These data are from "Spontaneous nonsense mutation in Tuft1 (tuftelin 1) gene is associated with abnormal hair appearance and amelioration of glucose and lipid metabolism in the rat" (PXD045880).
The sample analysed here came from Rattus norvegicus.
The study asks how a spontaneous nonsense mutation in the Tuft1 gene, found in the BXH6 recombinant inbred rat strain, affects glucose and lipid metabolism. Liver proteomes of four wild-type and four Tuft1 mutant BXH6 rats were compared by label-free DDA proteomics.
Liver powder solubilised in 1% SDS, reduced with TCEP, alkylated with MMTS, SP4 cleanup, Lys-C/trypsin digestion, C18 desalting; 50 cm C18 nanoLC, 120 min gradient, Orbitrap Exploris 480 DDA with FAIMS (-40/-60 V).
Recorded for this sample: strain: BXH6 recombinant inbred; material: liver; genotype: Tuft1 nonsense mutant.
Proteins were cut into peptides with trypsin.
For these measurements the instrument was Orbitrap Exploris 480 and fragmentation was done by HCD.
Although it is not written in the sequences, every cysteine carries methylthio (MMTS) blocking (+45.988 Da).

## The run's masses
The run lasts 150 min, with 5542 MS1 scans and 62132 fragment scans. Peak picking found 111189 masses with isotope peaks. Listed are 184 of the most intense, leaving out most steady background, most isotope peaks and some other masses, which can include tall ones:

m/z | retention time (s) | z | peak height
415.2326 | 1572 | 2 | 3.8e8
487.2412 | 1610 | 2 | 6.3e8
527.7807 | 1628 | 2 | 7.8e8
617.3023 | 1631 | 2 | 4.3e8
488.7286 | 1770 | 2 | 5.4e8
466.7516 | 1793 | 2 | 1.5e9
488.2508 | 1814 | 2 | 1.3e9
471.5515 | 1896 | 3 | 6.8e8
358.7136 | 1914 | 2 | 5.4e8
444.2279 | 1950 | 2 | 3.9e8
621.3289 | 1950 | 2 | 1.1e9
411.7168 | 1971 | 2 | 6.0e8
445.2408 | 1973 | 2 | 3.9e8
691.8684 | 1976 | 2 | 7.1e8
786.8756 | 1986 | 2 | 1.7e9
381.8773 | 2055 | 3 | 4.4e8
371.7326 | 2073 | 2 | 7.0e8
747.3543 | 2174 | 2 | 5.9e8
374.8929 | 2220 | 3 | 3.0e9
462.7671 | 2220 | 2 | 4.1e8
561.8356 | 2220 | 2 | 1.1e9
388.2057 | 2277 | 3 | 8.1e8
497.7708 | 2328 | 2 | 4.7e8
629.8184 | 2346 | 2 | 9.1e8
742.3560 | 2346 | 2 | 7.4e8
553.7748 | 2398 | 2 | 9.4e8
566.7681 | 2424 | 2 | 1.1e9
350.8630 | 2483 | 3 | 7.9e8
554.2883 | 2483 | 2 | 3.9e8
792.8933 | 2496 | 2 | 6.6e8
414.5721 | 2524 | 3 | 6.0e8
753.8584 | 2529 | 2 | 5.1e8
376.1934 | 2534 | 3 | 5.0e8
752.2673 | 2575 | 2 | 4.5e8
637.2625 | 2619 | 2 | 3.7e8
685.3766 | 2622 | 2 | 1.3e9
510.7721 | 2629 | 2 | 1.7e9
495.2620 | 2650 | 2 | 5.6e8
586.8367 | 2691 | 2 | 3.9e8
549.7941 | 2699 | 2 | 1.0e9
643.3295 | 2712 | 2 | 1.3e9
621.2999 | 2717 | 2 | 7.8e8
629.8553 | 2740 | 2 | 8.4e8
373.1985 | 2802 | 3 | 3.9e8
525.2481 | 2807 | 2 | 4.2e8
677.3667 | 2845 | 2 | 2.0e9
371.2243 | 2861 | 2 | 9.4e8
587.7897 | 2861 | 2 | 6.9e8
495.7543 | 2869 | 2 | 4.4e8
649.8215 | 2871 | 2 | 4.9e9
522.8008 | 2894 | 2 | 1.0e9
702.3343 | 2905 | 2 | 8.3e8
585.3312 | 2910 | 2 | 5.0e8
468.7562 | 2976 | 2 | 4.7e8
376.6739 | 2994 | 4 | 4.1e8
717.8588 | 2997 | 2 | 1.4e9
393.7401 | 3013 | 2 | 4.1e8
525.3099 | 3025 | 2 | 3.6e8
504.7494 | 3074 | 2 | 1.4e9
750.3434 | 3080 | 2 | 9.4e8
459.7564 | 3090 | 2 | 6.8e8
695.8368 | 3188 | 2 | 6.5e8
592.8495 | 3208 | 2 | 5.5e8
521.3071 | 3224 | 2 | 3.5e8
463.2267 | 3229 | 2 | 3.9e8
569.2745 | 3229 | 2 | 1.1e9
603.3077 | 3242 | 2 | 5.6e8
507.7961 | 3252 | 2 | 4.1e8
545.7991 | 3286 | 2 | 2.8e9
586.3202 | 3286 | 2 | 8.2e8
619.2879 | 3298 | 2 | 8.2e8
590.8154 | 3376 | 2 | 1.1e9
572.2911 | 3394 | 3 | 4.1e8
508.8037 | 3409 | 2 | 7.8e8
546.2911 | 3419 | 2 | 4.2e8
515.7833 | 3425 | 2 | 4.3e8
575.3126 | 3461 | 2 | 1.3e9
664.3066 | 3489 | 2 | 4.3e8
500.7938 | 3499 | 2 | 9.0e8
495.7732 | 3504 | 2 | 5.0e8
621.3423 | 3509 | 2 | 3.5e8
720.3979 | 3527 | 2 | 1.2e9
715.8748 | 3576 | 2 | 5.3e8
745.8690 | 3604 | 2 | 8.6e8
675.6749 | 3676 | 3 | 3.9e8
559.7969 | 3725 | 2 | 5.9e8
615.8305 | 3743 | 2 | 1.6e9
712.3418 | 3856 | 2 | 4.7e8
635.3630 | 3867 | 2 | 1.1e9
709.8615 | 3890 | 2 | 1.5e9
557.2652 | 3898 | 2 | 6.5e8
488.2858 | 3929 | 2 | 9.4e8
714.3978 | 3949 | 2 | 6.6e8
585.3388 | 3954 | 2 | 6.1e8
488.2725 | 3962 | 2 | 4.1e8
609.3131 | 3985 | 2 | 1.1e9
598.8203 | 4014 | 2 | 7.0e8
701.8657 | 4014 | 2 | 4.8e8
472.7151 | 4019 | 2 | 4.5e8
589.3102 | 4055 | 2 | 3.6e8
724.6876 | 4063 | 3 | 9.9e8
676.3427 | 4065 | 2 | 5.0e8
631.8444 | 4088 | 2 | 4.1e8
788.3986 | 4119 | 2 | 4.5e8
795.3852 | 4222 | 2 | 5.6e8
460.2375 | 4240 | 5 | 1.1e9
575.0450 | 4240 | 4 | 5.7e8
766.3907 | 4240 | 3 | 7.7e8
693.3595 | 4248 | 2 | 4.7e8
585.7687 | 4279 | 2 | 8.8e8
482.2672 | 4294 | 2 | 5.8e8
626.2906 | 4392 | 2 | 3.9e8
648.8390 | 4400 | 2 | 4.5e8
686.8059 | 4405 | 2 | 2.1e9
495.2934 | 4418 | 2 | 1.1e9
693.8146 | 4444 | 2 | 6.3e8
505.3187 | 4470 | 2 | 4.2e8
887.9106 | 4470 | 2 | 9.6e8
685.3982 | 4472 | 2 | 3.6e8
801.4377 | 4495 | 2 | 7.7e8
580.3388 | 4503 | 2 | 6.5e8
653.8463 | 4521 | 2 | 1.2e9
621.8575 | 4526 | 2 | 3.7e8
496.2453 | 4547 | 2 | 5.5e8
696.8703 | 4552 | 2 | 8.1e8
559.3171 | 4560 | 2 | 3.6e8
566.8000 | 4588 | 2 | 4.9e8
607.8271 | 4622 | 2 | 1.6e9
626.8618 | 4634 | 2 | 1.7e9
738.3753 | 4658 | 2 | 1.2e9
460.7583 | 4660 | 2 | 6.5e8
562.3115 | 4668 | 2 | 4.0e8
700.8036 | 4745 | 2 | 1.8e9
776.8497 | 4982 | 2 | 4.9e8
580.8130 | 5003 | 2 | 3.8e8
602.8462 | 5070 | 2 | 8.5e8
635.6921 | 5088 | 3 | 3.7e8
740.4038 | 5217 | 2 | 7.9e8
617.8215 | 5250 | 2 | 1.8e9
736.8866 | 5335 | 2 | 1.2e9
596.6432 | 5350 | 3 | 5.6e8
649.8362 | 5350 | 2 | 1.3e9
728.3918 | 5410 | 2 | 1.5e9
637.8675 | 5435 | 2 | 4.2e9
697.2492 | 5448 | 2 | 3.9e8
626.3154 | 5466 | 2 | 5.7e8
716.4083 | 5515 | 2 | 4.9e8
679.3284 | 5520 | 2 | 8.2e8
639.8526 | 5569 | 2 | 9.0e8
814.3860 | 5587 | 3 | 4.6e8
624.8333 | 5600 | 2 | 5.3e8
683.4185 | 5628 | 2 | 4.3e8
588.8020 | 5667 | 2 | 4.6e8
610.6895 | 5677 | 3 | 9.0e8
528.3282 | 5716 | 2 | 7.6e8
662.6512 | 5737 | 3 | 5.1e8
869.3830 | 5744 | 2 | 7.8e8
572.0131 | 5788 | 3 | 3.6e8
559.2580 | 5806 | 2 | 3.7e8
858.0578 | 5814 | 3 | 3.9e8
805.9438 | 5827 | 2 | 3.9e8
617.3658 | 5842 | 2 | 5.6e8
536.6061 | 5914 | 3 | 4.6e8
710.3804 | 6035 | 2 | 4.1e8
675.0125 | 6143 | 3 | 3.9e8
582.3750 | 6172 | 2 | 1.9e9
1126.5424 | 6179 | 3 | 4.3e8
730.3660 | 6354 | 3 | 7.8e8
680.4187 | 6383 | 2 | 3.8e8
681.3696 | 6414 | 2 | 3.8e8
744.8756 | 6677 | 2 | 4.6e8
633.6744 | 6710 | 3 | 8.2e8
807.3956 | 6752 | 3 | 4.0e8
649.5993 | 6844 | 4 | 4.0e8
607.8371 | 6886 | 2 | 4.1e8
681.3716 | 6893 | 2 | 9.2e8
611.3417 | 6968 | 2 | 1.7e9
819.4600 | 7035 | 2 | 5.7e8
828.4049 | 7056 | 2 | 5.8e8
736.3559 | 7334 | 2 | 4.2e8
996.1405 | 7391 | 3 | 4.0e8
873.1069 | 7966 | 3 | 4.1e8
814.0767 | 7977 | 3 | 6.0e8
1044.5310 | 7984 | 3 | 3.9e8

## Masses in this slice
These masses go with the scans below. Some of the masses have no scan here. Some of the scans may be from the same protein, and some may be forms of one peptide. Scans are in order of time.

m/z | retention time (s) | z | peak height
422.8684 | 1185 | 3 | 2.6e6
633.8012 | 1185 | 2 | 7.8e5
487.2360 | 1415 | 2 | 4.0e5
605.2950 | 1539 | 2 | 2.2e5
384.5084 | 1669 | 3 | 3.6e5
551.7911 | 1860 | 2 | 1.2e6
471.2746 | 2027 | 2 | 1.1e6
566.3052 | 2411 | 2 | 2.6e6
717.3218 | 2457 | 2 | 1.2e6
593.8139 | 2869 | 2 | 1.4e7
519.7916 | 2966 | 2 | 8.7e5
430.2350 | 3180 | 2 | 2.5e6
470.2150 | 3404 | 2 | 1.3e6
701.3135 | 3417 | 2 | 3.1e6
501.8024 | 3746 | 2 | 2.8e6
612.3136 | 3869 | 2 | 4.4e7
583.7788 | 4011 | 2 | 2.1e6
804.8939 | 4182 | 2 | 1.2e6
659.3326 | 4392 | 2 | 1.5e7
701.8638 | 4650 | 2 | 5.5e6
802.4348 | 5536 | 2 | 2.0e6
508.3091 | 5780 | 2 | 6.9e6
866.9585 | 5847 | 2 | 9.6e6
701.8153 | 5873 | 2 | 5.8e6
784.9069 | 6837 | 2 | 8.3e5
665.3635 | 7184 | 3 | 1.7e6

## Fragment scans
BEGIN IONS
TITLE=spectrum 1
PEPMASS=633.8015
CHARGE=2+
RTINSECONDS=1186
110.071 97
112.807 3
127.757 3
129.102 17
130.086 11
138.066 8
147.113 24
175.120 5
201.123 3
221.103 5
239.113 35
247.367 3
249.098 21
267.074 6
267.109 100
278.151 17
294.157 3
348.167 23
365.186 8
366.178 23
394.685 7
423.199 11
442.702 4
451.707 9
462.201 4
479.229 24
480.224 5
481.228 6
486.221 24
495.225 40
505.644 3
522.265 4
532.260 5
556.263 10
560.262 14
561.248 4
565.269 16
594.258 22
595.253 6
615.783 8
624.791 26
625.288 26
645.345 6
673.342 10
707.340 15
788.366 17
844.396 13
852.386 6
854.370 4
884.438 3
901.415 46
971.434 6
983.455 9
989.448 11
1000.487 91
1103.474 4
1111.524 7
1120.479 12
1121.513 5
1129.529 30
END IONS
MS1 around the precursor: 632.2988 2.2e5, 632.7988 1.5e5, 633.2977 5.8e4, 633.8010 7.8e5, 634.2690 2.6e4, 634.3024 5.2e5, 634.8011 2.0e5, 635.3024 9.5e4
Ions assigned: imm H 110.071 | y1-H2O 129.102 | y1-NH3 130.086 | y1 147.113 | a2 239.113 | b2-H2O 249.098 | b2 267.109 | y2 278.151 | internal-VGH 294.157 | b3-H2O 348.167 | y3 365.186 | b3 366.178 | b7(2+) 394.685 | b4 423.199 | b8-H2O(2+) 442.702 | b8(2+) 451.707 | y4-NH3 462.201 | y4 479.229 | internal-HIDN 480.224 | b9-H2O(2+) 486.221 | b9(2+) 495.225 | a5 532.260 | y10-H2O(2+) 556.263 | b5 560.262 | y10(2+) 565.269 | y5 594.258 | prec-H2O(2+) 624.791 | prec-NH3(2+) 625.288 | a6 645.345 | b6 673.342 | y6 707.340 | b7 788.366 | y7 844.396 | y8 901.415 | b9-H2O 971.434 | y9-NH3 983.455 | b9 989.448 | y9 1000.487 | b10-NH3 1103.474 | y10-H2O 1111.524 | b10 1120.479 | y10 1129.529
Likeliest peptide: HEVGHIDNSMK (very strong)
Protein: Endoplasmic reticulum-Golgi intermediate compartment protein (Ergic1, A0ABK0LBR7)

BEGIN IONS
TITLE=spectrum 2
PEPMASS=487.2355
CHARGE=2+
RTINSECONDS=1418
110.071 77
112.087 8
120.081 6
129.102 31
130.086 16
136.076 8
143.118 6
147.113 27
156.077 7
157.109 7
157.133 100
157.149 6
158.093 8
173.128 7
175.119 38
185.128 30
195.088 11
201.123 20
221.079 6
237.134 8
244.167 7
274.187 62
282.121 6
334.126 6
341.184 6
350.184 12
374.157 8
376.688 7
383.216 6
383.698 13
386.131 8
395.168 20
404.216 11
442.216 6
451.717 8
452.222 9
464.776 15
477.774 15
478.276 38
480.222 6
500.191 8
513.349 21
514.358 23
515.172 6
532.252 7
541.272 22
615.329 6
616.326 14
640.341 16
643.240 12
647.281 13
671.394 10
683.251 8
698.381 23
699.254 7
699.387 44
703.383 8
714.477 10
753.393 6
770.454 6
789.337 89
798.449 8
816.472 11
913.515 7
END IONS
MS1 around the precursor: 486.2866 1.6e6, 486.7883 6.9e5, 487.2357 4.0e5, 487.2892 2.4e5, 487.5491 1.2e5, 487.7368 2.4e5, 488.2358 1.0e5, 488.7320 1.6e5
Ions assigned: imm H 110.071 | y1-H2O 129.102 | y1-NH3 130.086 | y1 147.113 | a2 157.133 | b2 185.128 | y2-NH3 201.123 | internal-VH 237.134 | b3 334.126 | internal-CVH 386.131 | y7(2+) 395.168 | y4 404.216 | y8(2+) 451.717 | y8(2+) M+1 452.222 | internal-CVHE 515.172 | y5 541.272 | y6 640.341 | y7 789.337
Likeliest peptide: AICVHEGAK (very strong)
Protein: Aspartate--tRNA ligase, mitochondrial (Dars2, Q3KRD0)

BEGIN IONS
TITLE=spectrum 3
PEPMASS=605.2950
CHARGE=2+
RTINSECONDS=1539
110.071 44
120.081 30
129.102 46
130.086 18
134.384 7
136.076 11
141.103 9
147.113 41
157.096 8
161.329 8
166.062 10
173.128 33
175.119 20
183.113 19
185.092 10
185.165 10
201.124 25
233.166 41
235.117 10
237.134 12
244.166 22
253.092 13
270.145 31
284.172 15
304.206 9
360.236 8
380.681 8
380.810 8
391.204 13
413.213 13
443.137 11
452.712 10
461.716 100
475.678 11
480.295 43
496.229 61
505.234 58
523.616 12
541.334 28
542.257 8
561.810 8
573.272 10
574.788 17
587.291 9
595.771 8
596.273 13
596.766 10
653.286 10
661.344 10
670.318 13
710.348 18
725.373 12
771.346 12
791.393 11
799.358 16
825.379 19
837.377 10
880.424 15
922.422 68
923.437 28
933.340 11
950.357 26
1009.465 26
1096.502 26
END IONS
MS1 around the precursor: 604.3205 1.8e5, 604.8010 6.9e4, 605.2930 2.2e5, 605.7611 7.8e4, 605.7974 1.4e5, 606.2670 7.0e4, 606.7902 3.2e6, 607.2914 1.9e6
Ions assigned: imm H 110.071 | y1-H2O 129.102 | y1-NH3 130.086 | y1 147.113 | internal-SP-CO 157.096 | a2 173.128 | b2-H2O 183.113 | internal-SP 185.092 | b2 201.124 | internal-VH 237.134 | b3-H2O 270.145 | y2 284.172 | y8-H2O(2+) 452.712 | y8(2+) 461.716 | y4 480.295 | y9-H2O(2+) 496.229 | y9(2+) 505.234 | y6 710.348 | y7 825.379 | y8 922.422 | y9 1009.465 | y10 1096.502
Likeliest peptide: LSSPDDDPVHK (very strong)
Protein: dipeptidyl-peptidase IV (Dpp8, A6J5D8)

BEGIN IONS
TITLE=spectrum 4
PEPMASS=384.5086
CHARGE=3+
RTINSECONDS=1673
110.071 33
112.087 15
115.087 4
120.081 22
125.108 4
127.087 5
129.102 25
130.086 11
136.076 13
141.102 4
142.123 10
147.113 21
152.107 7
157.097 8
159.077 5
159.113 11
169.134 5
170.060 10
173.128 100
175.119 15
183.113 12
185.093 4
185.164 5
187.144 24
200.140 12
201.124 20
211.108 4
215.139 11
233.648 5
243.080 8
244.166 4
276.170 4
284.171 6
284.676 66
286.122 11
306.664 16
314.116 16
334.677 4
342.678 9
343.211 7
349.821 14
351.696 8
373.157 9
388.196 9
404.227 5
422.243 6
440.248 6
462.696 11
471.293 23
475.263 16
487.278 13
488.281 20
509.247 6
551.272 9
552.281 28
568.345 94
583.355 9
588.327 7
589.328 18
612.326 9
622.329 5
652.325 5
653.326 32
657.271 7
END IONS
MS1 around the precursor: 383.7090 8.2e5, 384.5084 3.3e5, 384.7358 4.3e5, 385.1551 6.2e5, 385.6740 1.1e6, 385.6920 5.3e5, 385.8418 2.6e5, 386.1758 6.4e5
Ions assigned: imm H 110.071 | imm R-NH3 112.087 | imm Y 136.076 | y1 175.119 | a2 200.140 | b2-NH3 211.108 | y2 276.170 | y5(2+) 306.664 | y6(2+) 388.196 | y3 404.227 | y7(2+) 462.696 | y4 475.263 | y5 612.326
Likeliest peptide: NLCYHAQTR (very strong)
Protein: E3 ubiquitin-protein ligase HUWE1 (Huwe1, P51593)

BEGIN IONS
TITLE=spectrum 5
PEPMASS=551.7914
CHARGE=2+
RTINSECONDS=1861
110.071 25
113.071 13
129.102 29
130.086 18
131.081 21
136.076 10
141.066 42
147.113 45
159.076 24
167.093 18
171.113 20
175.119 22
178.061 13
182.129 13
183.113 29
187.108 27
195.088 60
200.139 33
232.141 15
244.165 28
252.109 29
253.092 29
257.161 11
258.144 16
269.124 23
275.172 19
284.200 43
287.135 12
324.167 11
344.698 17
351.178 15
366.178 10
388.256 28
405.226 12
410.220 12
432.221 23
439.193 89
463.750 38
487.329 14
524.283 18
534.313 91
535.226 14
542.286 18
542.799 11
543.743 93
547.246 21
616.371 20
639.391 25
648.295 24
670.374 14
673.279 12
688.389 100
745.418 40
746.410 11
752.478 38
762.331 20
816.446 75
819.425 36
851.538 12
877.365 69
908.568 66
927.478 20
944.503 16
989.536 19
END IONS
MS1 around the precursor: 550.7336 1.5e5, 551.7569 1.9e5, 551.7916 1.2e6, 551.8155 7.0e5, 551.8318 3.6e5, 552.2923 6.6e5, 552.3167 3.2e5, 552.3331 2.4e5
Ions assigned: y1-H2O 129.102 | y1-NH3 130.086 | a2 131.081 | b2-H2O 141.066 | y1 147.113 | b2 159.076 | y2-H2O 257.161 | y2-NH3 258.144 | b3-H2O 269.124 | y2 275.172 | b3 287.135 | y3 388.256 | y8-H2O(2+) 463.750 | y4 487.329 | y5 616.371 | y7 816.446 | y8-NH3 927.478 | y8 944.503
Likeliest peptide: GTQAEEVLQK (very strong)
Protein: Guanylate binding protein 5 (Gbp5, A0A8I5ZTN7)
Probable co-eluting peptide: IGIMPGHIHK (2+), giving b2 171.113 | y4 534.313 | y6 688.389 | y7 819.425 | y9 989.536

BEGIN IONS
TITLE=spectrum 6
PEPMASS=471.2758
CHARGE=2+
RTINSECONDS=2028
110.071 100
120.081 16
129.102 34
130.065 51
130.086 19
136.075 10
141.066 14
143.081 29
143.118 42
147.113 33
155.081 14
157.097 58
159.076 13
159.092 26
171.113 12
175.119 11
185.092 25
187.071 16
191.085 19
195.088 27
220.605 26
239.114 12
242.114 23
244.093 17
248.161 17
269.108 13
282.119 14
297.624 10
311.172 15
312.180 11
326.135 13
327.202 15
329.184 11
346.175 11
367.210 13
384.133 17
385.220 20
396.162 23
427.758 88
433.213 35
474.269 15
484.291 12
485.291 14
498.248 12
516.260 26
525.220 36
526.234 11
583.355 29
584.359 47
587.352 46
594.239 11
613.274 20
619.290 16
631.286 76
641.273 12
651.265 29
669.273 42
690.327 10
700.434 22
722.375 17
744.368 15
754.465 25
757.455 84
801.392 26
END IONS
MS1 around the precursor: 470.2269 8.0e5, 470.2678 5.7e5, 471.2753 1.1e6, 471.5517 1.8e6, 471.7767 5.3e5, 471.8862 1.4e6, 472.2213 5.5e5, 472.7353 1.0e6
Ions assigned: y1-H2O 129.102 | y1-NH3 130.086 | y1 147.113 | a2 157.097 | b2 185.092 | b3 242.114 | y3-NH3 329.184 | y8(2+) 427.758 | y4 474.269 | y5 587.352 | y6 700.434 | y7 757.455
Likeliest peptide: SPGLLQQAK (very strong)
Protein: Ring finger protein 213 (Rnf213, A0A8I6AKP6)

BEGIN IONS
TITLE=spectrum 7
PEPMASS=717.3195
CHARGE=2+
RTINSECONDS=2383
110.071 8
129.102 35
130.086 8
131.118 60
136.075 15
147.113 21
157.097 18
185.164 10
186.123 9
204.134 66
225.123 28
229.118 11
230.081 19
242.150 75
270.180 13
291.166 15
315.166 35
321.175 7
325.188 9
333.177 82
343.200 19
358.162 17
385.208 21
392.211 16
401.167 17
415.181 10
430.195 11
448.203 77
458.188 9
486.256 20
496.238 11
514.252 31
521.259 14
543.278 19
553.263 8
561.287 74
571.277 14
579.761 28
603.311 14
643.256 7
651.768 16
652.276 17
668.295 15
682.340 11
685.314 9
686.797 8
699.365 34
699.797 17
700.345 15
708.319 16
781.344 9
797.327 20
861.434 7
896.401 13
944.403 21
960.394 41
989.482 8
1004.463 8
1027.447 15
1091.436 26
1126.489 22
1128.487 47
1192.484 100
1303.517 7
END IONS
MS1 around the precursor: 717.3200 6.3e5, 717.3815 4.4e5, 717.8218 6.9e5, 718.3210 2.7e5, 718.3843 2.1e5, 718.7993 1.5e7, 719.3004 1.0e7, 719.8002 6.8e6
Ions assigned: y1-H2O 129.102 | y1-NH3 130.086 | imm Y 136.075 | y1 147.113 | y2-H2O 186.123 | y2 204.134 | b2-NH3 225.123 | b2 242.150 | y3 291.166 | b3-H2O 325.188 | b3 343.200 | y4 392.211 | y5 521.259 | y11-H2O(2+) 651.768 | y11-H2O(2+) M+1 652.276 | y6 668.295 | prec-CH4SO(2+) 685.314 | prec-H2O(2+) 708.319 | y7 797.327 | y8-CH4SO 896.401 | y8 960.394 | y9 1091.436 | y10-CH4SO 1128.487 | y10 1192.484 | y11-NH3 1303.517
Likeliest peptide: LQTMYEM[Oxidation]ETSGK (very strong)
Protein: Mitochondrial ornithine transporter 1 (Slc25a15, A0A0G2K309)

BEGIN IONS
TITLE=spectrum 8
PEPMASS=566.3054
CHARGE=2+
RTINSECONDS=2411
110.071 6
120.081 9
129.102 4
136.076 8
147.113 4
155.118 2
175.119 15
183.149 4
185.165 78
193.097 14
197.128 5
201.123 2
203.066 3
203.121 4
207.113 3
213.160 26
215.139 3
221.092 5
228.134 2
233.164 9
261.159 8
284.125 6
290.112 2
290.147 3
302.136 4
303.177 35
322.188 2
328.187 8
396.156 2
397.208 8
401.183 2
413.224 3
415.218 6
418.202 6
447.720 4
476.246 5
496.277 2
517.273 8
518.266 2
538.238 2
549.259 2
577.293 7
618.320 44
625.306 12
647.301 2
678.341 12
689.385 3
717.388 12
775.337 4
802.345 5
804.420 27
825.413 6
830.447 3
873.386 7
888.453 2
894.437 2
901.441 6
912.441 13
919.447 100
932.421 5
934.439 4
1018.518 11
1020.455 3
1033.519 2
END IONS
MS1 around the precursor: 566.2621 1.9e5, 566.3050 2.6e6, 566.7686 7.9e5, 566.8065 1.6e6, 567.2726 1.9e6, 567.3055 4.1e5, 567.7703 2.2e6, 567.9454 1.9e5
Ions assigned: y1 175.119 | a2 185.165 | internal-VT 201.123 | internal-DS 203.066 | b2 213.160 | internal-VDS-H2O 284.125 | internal-VDS 302.136 | y2 303.177 | b3 328.187 | b4-H2O 397.208 | b4 415.218 | y3 418.202 | b5-H2O 496.277 | y4 517.273 | y5 618.320 | y6 717.388 | y7 804.420 | y8-H2O 901.441 | y8 919.447 | y9 1018.518
Likeliest peptide: LVDSVTVDQR (very strong)
Protein: Ring finger protein 213 (Rnf213, A0A8I6AKP6)

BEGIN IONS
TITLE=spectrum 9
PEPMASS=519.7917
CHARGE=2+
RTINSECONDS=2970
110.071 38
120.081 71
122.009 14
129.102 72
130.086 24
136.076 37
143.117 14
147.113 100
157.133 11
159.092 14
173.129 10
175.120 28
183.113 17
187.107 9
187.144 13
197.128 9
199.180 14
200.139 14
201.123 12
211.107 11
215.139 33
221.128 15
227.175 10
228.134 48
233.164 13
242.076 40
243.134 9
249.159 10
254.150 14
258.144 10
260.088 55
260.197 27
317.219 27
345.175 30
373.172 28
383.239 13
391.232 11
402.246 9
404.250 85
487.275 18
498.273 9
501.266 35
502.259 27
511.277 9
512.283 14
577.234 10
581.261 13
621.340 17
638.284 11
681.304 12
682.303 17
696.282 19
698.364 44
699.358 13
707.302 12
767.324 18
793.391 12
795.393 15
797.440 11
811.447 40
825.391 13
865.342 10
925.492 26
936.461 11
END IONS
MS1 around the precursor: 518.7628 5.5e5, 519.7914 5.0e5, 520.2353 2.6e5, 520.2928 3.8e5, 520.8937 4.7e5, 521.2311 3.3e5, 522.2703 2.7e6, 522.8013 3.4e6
Ions assigned: imm H 110.071 | y1-H2O 129.102 | y1-NH3 130.086 | y1 147.113 | imm W 159.092 | a2 200.139 | b2-NH3 211.107 | b2 228.134 | y3 383.239 | prec-NH3(2+) 511.277 | y4 512.283 | y5 698.364 | b6 793.391 | y6 811.447 | y7 925.492
Likeliest peptide: LNLWEHVK (very strong)
Protein: Ring finger protein 213 (Rnf213, A0A8I6AKP6)

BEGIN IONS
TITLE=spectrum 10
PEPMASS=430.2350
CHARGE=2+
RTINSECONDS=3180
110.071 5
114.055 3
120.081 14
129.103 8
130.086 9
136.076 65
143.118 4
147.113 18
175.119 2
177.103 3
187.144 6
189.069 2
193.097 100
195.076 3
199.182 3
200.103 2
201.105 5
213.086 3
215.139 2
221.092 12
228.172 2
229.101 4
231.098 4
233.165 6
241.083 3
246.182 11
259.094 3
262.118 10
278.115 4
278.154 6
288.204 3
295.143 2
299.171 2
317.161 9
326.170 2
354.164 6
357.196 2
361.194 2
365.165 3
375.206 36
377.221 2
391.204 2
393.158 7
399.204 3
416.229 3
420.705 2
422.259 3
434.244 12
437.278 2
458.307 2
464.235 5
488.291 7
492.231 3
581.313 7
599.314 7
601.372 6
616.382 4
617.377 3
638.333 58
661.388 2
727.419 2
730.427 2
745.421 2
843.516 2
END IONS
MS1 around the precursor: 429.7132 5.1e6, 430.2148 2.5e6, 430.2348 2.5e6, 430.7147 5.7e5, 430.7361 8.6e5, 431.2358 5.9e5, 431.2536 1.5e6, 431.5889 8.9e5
Ions assigned: y1-H2O 129.103 | y1-NH3 130.086 | y1 147.113 | a2 231.098 | b2-H2O 241.083 | b2 259.094 | y2 278.154 | b3-H2O 354.164 | y6-NH3(2+) 357.196 | y3 375.206 | y4 488.291 | y5 601.372 | y6 730.427
Likeliest peptide: EELLPMK (very strong)
Protein: Complement C2 (Q7TP05)

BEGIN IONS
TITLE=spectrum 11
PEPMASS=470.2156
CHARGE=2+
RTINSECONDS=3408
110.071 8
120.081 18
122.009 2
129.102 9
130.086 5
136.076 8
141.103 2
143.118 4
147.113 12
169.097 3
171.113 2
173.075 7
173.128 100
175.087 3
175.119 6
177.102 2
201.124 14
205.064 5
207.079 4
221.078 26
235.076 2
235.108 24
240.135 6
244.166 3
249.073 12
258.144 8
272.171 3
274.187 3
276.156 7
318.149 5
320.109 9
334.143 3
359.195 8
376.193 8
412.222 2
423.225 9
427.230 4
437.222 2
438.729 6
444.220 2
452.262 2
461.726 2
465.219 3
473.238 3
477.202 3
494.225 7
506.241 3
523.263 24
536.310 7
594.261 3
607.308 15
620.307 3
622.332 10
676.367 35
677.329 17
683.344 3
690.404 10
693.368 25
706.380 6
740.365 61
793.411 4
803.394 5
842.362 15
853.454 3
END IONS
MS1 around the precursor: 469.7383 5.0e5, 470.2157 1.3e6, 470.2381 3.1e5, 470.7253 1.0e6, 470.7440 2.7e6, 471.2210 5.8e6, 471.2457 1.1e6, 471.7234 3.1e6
Ions assigned: imm F 120.081 | y1-H2O 129.102 | y1-NH3 130.086 | y1 147.113 | a2 235.108 | y3 359.195 | y4 473.238 | y5 620.307 | y6 677.329
Likeliest peptide: DFGFNPDK (strong)
Protein: Ring finger protein 213 (Rnf213, A0A8I6AKP6)
Probable co-eluting peptide: SLGM[Oxidation]IFEK (2+), giving b2 201.124 | b3 258.144 | y2 276.156 | y3 423.225 | y4 536.310 | y5 683.344 | y6 740.365 | y7 853.454

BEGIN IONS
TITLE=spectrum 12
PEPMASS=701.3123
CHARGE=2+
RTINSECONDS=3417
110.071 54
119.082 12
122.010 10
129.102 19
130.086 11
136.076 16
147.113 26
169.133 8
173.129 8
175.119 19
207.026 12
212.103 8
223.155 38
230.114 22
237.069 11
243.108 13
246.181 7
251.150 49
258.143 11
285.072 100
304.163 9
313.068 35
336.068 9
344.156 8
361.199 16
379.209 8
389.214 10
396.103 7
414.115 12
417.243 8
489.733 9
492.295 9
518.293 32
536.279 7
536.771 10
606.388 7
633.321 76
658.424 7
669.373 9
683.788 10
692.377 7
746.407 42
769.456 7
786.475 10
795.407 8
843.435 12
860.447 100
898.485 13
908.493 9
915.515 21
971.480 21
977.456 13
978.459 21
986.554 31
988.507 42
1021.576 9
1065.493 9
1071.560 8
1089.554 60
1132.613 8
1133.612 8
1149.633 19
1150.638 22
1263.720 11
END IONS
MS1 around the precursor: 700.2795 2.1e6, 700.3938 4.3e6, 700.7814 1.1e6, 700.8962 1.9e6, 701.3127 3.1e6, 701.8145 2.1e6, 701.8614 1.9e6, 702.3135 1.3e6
Ions assigned: a1 122.010 | imm Y 136.076 | y1 175.119 | internal-TQ-H2O 212.103 | internal-TQ 230.114 | internal-QN 243.108 | a2 285.072 | y2 304.163 | b2 313.068 | internal-TQN 344.156 | b3-H2O 396.103 | b3 414.115 | y3 417.243 | y4 518.293 | y9-H2O(2+) 536.279 | y9-NH3(2+) 536.771 | y5 633.321 | y6 746.407 | y7 860.447 | y8-NH3 971.480 | y8 988.507 | y9 1089.554
Likeliest peptide: CYTQNIDTLER (very strong)
Protein: NAD-dependent protein deacetylase sirtuin-2 (Sirt2, Q5RJQ4)

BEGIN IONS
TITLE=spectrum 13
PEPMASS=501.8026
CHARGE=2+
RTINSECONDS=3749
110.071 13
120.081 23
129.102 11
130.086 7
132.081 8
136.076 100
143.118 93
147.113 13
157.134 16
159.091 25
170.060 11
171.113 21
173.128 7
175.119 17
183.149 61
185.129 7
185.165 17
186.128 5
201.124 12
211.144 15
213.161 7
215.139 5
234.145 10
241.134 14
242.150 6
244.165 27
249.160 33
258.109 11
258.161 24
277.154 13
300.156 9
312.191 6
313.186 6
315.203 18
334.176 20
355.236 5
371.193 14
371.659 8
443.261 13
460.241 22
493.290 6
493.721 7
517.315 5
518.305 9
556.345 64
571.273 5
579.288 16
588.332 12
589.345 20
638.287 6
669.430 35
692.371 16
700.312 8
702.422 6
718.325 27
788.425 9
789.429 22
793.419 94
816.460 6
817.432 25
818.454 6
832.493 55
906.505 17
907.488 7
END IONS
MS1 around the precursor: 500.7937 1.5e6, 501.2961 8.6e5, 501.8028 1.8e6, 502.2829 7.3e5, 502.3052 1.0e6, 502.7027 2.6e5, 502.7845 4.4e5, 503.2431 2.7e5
Ions assigned: y1-H2O 129.102 | y1-NH3 130.086 | imm Y 136.076 | a2 143.118 | y1 147.113 | b2 171.113 | y2 244.165 | internal-IQA 313.186 | y3 315.203 | b3 334.176 | internal-IIQ 355.236 | y4 443.261 | prec-NH3(2+) 493.290 | y5 556.345 | y6 669.430 | y7 832.493
Likeliest peptide: GIYIIQAPK (very strong)
Protein: Ring finger protein 213 (Rnf213, A0A8I6AKP6)

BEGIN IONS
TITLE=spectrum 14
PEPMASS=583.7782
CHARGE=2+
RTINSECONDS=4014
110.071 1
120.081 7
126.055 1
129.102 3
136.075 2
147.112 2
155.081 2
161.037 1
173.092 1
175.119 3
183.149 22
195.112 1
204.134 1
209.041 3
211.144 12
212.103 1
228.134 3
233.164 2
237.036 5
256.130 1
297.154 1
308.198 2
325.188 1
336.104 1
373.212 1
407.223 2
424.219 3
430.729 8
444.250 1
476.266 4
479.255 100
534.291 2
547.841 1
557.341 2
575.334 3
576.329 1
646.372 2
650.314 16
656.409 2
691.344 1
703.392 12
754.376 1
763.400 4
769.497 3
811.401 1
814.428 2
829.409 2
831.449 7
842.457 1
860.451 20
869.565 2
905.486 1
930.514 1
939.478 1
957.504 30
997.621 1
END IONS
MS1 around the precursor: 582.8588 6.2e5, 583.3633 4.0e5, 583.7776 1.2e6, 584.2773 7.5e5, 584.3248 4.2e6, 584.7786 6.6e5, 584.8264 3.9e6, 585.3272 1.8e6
Ions assigned: y1 175.119 | a2 209.041 | b2 237.036 | b3 336.104 | y4 476.266 | y5 575.334 | y6 646.372 | y7 703.392 | y8-NH3 814.428 | y8 831.449 | y9 930.514
Likeliest peptide: SCVQGAVGMLR (strong)
Protein: Ring finger protein 213 (Rnf213, A0A8I6AKP6)
Probable co-eluting peptide: APQVLVLAPTR (2+), giving b3 297.154 | y5 557.341 | y6 656.409 | y7 769.497

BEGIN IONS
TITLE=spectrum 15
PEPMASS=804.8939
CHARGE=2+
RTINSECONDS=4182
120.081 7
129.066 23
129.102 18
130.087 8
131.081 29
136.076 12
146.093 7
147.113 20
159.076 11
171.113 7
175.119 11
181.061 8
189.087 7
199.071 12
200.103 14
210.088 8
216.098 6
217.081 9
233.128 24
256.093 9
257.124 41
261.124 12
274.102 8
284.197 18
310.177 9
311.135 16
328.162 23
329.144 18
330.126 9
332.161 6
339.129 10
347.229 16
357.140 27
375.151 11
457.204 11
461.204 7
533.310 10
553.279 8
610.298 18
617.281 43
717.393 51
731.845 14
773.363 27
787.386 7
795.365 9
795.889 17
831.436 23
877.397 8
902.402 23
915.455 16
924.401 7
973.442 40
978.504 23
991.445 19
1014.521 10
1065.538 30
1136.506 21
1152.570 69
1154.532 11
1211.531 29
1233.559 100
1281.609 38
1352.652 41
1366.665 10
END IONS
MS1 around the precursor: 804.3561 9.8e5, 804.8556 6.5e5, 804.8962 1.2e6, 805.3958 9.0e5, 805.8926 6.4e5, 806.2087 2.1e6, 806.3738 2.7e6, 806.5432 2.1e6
Ions assigned: imm F 120.081 | b2 129.066 | y1-H2O 129.102 | y1-NH3 130.087 | y1 147.113 | b3 257.124 | b4-NH3 311.135 | b4 328.162 | internal-QAE 329.144 | y3 347.229 | internal-AESS 375.151 | b5 457.204 | y4 533.310 | y6 717.393 | prec-H2O(2+) 795.889 | y7 831.436 | y8 978.504 | y9 1065.538 | y10 1152.570 | y11 1281.609 | y12 1352.652
Likeliest peptide: GAQAESSFNPSWSLK (strong)
Protein: Ring finger protein 213 (Rnf213, A0A8I6AKP6)
Probable co-eluting peptide: IGLLGYNATTENADR (2+), giving b2 171.113 | y1 175.119 | b3 284.197 | y8 877.397 | y9 991.445 | y11 1211.531

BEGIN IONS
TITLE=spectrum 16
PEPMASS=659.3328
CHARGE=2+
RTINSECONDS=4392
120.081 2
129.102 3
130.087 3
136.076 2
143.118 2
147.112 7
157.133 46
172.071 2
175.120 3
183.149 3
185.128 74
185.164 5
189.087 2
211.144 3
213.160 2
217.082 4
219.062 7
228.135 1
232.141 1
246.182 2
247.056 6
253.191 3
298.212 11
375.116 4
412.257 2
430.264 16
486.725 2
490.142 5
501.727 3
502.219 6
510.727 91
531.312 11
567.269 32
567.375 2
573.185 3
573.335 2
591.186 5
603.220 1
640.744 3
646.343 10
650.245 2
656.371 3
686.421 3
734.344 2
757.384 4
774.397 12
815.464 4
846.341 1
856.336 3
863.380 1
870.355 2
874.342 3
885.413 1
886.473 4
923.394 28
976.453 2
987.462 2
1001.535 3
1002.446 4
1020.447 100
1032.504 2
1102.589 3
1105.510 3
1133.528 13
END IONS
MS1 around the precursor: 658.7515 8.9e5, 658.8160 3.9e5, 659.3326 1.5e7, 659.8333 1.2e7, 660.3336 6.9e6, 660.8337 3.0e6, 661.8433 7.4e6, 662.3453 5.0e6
Ions assigned: y1-H2O 129.102 | y1-NH3 130.087 | y1 147.112 | a2 157.133 | internal-LP-CO 183.149 | b2 185.128 | internal-DT-CO 189.087 | internal-LP 211.144 | internal-DT 217.082 | internal-PC-CO 219.062 | y2 246.182 | internal-PC 247.056 | b3 298.212 | internal-PCQ 375.116 | y4-H2O 412.257 | y4 430.264 | internal-PCQD 490.142 | y9-NH3(2+) 502.219 | y9(2+) 510.727 | y5 531.312 | y10(2+) 567.269 | internal-PCQDT 591.186 | y6 646.343 | y7 774.397 | y8 923.394 | y9 1020.447 | y10 1133.528
Likeliest peptide: AILPCQDTPSVK (very strong)
Protein: Leukotriene A-4 hydrolase (Lta4h, P30349)

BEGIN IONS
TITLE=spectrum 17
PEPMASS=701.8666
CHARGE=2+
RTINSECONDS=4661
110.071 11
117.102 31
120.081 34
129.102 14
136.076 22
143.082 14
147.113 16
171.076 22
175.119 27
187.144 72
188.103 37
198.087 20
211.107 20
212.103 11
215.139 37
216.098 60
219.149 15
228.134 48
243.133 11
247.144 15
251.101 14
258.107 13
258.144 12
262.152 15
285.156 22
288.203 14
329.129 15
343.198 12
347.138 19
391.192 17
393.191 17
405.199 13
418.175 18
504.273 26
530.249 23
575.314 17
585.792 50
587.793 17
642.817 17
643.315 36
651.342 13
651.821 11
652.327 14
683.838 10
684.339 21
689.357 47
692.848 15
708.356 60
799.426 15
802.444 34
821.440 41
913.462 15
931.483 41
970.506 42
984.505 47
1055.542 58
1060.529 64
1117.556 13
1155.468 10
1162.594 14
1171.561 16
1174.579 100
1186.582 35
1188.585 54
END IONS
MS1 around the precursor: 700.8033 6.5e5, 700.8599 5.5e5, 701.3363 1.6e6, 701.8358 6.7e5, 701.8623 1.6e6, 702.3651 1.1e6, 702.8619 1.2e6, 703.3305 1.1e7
Ions assigned: y1 175.119 | a2 187.144 | b2 215.139 | y2 262.152 | b3 343.198 | y3 391.192 | y4 504.273 | y5 575.314 | y10-H2O(2+) 585.792 | y11-NH3(2+) 642.817 | y11(2+) 651.342 | y6 689.357 | prec-H2O(2+) 692.848 | y7 802.444 | y8-H2O 913.462 | y8 931.483 | y9 1060.529 | y10-NH3 1171.561 | y10 1188.585
Likeliest peptide: TLQEEINALESR (very strong)
Protein: Prefoldin subunit 4 (Pfdn4, M0R5N4)

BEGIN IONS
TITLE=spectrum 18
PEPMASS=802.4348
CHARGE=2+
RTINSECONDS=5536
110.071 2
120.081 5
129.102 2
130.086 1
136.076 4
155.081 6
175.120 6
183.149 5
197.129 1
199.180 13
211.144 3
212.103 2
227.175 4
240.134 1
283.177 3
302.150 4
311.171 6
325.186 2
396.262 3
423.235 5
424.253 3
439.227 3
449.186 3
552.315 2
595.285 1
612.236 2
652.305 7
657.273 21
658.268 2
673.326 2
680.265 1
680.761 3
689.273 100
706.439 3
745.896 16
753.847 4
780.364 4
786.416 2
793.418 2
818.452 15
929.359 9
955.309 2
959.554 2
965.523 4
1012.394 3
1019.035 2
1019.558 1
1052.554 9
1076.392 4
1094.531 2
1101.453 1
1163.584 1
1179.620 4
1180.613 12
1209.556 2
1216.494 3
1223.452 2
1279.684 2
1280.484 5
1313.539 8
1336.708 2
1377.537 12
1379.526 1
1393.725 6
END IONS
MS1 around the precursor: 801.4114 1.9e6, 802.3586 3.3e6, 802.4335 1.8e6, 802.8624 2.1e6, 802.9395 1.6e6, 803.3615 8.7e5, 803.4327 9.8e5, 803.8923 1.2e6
Ions assigned: imm F 120.081 | y1 175.120 | a2 183.149 | b2 211.144 | internal-PGG 212.103 | internal-PGGV 311.171 | b4 325.186 | a5 396.262 | b5 424.253 | b6 552.315 | y14(2+) 745.896 | b8 786.416 | y7 818.452 | y8 965.523 | y9 1052.554 | y10-NH3 1163.584 | y10 1180.613 | y11 1279.684 | y12 1336.708 | y13 1393.725
Likeliest peptide: LPGGVQSFPQFSALR (very strong)
Protein: E3 ubiquitin-protein ligase HUWE1 (Huwe1, P51593)
Probable co-eluting peptide: IIPGFM[Oxidation]CQGGDFTR (2+), giving b2 227.175 | y3 423.235 | y5 595.285 | y6 652.305 | y7 780.364 | y8 929.359 | y9 1076.392 | y11 1280.484 | y12 1377.537

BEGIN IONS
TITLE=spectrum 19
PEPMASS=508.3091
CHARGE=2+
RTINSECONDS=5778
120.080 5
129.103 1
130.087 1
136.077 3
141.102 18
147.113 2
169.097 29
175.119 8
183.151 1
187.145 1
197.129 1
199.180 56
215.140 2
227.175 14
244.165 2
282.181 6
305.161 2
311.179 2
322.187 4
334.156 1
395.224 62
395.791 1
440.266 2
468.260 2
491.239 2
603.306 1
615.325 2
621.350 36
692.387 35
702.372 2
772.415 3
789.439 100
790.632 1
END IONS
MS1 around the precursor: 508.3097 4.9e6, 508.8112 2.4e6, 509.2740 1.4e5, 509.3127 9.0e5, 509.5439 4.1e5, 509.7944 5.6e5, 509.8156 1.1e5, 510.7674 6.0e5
Ions assigned: imm F 120.080 | internal-PA-CO 141.102 | internal-PA 169.097 | y1 175.119 | a2 199.180 | b2 227.175 | internal-IPA 282.181 | y2-NH3 305.161 | y4(2+) 311.179 | y2 322.187 | internal-WF 334.156 | y6(2+) 395.224 | internal-PAIW 468.260 | y3-NH3 491.239 | internal-PAIWF 615.325 | y4 621.350 | y5 692.387 | y6-NH3 772.415 | y6 789.439
Likeliest peptide: IIPAIWFR (strong)
Protein: Endoplasmic reticulum-Golgi intermediate compartment protein (Ergic1, A0ABK0LBR7)

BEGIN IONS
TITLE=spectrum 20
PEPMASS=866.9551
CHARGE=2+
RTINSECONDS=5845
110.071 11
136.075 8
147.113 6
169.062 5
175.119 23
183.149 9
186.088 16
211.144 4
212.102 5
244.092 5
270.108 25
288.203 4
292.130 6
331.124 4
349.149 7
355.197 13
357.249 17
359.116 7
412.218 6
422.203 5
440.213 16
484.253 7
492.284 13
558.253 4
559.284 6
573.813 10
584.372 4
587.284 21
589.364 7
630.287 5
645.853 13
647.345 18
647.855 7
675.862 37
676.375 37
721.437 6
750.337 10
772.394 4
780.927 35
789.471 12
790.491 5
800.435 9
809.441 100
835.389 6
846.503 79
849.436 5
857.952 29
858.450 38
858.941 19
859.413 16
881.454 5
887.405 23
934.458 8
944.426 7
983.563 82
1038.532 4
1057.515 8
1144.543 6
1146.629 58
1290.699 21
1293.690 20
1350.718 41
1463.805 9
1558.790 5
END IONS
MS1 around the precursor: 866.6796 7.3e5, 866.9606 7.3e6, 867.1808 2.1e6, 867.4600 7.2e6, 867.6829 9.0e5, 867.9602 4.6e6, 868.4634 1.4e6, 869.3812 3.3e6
Ions assigned: imm H 110.071 | imm Y 136.075 | y1 175.119 | internal-PL-CO 183.149 | internal-PL 211.144 | b3 270.108 | y2 288.203 | a5 412.218 | b5-H2O 422.203 | b5 440.213 | y9(2+) 492.284 | a6 559.284 | y10(2+) 573.813 | b6 587.284 | y5 589.364 | y11(2+) 647.345 | y12(2+) 675.862 | b7 750.337 | y14(2+) 780.927 | y15-H2O(2+) 800.435 | y15(2+) 809.441 | y8 846.503 | prec-H2O(2+) 857.952 | prec-NH3(2+) 858.450 | a8 859.413 | b8 887.405 | b9 944.426 | y9 983.563 | b10 1057.515 | b11 1144.543 | y10 1146.629 | y11 1293.690 | y12 1350.718 | y13 1463.805 | b15 1558.790
Likeliest peptide: DGPLGFYHGLSSTLLR (very strong)
Protein: Mitochondrial ornithine transporter 1 (Slc25a15, A0A0G2K309)

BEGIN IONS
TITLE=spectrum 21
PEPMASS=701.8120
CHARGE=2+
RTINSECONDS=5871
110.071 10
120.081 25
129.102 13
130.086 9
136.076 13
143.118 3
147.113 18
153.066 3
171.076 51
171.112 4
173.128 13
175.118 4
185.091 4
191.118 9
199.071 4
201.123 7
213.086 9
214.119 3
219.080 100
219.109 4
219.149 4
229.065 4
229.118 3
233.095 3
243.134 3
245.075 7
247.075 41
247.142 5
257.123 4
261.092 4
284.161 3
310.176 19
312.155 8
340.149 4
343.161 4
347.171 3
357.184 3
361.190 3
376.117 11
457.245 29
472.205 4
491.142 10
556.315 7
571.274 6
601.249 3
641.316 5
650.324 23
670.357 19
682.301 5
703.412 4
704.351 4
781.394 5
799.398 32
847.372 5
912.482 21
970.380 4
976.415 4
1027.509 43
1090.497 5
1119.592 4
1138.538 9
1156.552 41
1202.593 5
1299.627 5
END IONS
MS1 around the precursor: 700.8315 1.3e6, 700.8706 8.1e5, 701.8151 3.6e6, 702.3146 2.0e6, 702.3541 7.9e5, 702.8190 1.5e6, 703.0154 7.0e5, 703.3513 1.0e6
Ions assigned: imm F 120.081 | y1-H2O 129.102 | y1-NH3 130.086 | imm Y 136.076 | y1 147.113 | internal-DL-CO 201.123 | internal-NV 214.119 | a2 219.080 | internal-VF-CO 219.149 | b2-H2O 229.065 | internal-DL 229.118 | internal-ME-CO 233.095 | internal-LE 243.134 | internal-ED 245.075 | b2 247.075 | internal-VF 247.142 | internal-ME 261.092 | y2 310.176 | internal-ENV 343.161 | internal-NVF 361.190 | b3 376.117 | y3 457.245 | internal-DLEN 472.205 | b4 491.142 | y4 556.315 | y5 670.357 | y6-H2O 781.394 | y6 799.398 | y7 912.482 | y8 1027.509 | y9-H2O 1138.538 | y9 1156.552
Likeliest peptide: DMEDLENVFYK (very strong)
Protein: Complement C2 (Q7TP05)

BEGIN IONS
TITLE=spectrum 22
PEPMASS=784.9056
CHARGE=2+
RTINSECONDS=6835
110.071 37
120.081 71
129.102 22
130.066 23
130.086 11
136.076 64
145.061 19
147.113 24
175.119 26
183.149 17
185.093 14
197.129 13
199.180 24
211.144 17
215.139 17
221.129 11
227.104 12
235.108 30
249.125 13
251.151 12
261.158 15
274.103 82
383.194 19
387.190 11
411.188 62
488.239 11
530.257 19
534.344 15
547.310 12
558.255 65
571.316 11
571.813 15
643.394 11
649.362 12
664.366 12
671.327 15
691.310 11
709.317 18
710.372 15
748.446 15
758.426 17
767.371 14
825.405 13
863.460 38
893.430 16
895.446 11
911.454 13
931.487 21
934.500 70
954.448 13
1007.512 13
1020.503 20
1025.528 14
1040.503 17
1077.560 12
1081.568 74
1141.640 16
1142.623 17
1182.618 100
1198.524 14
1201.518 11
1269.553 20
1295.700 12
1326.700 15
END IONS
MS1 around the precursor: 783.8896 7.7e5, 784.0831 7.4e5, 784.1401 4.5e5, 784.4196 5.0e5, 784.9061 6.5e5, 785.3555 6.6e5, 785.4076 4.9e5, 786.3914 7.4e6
Ions assigned: imm F 120.081 | b2 145.061 | y1 175.119 | b3 274.103 | b4 387.190 | b5 488.239 | y4 534.344 | y5 649.362 | y7 863.460 | y8 934.500 | y9 1081.568 | y10 1182.618 | y11 1295.700
Likeliest peptide: SGEITFADVDVIFR (very strong)
Protein: Ring finger protein 213 (Rnf213, A0A8I6AKP6)

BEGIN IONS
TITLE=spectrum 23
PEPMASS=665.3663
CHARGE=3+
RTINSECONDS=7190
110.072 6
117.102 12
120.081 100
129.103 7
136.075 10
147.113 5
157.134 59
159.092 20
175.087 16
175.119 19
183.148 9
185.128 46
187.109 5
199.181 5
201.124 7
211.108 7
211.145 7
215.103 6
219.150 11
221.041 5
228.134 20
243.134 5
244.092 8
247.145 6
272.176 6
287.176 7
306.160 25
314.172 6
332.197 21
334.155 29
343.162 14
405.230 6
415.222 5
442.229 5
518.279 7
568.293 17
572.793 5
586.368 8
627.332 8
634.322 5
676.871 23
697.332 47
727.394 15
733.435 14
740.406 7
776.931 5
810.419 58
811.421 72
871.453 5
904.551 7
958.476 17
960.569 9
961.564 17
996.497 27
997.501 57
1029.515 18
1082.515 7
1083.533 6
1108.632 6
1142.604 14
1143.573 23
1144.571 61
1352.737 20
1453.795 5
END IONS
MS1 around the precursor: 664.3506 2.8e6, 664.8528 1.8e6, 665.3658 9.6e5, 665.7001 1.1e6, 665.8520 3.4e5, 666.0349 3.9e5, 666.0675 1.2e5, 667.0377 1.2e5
Ions assigned: imm H 110.072 | y1 175.119 | b2-NH3 211.108 | b2 228.134 | b3 343.162 | b4 442.229 | y12(2+) 676.871 | y13(2+) 727.394 | y6 740.406 | y14(2+) 776.931 | y7 871.453 | y8 958.476 | y9 1029.515 | y10 1142.604 | y12 1352.737 | y13 1453.795
Likeliest peptide: VQDVVTPILASMISHIDR (very strong)
Protein: Ring finger protein 213 (Rnf213, A0A8I6AKP6)
Probable co-eluting peptide: AIFWIEYVMR (2+), giving b2 185.128 | y2 306.160 | b3 332.197 | y3 405.230 | b4 518.279 | y4 568.293 | y5 697.332 | y6 810.419 | y7 996.497 | y8 1143.573

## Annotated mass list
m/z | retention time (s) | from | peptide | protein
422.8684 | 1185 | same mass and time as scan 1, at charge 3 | HEVGHIDNSMK | Ergic1
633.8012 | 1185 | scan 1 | HEVGHIDNSMK | Ergic1
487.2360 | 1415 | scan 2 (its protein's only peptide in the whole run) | AICVHEGAK | Dars2 (rests on one peptide)
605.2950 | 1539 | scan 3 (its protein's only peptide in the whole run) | LSSPDDDPVHK | Dpp8 (rests on one peptide)
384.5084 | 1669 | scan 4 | NLCYHAQTR | Huwe1
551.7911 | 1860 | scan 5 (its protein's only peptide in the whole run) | GTQAEEVLQK | Gbp5 (rests on one peptide)
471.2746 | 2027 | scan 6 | SPGLLQQAK | Rnf213
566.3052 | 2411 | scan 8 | LVDSVTVDQR | Rnf213
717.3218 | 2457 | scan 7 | LQTMYEM[Oxidation]ETSGK | Slc25a15
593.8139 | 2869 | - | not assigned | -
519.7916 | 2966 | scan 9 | LNLWEHVK | Rnf213
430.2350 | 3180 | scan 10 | EELLPMK | Complement C2 (Q7TP05)
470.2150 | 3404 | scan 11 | DFGFNPDK | Rnf213
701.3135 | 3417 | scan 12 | CYTQNIDTLER | Sirt2
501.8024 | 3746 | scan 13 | GIYIIQAPK | Rnf213
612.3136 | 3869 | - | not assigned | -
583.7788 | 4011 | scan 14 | SCVQGAVGMLR | Rnf213
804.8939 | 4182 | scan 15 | GAQAESSFNPSWSLK | Rnf213
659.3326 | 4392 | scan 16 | AILPCQDTPSVK | Lta4h
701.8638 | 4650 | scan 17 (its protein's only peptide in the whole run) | TLQEEINALESR | Pfdn4 (rests on one peptide)
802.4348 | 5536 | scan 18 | LPGGVQSFPQFSALR | Huwe1
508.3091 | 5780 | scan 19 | IIPAIWFR | Ergic1
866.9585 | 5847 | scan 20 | DGPLGFYHGLSSTLLR | Slc25a15
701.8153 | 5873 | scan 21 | DMEDLENVFYK | Complement C2 (Q7TP05)
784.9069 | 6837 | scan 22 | SGEITFADVDVIFR | Rnf213
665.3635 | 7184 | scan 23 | VQDVVTPILASMISHIDR | Rnf213

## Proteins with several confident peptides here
- Scans 1 and 19: 2 peptides of Endoplasmic reticulum-Golgi intermediate compartment protein (Ergic1, A0ABK0LBR7). These scans cover residues 119-129 and 248-255 of its 313 residues.
- Scans 4 and 18: 2 peptides of E3 ubiquitin-protein ligase HUWE1 (Huwe1, P51593). These scans cover residues 1302-1316 and 3288-3296 of its 4454 residues.
- Scans 6, 8, 9, 11, 13, 14, 15, 22 and 23: 9 peptides of Ring finger protein 213 (Rnf213, A0A8I6AKP6). These scans cover residues 368-375, 484-492, 569-576, 1268-1281, 1517-1525, 2572-2581, 3497-3507, 3588-3605 and 5096-5110 of its 5158 residues.
- Scans 7 and 20: 2 peptides of Mitochondrial ornithine transporter 1 (Slc25a15, A0A0G2K309). These scans cover residues 134-145 and 164-179 of its 301 residues.
- Scans 10 and 21: 2 peptides of Complement C2 (Q7TP05). These scans cover residues 809-819 and 972-978 of its 1116 residues.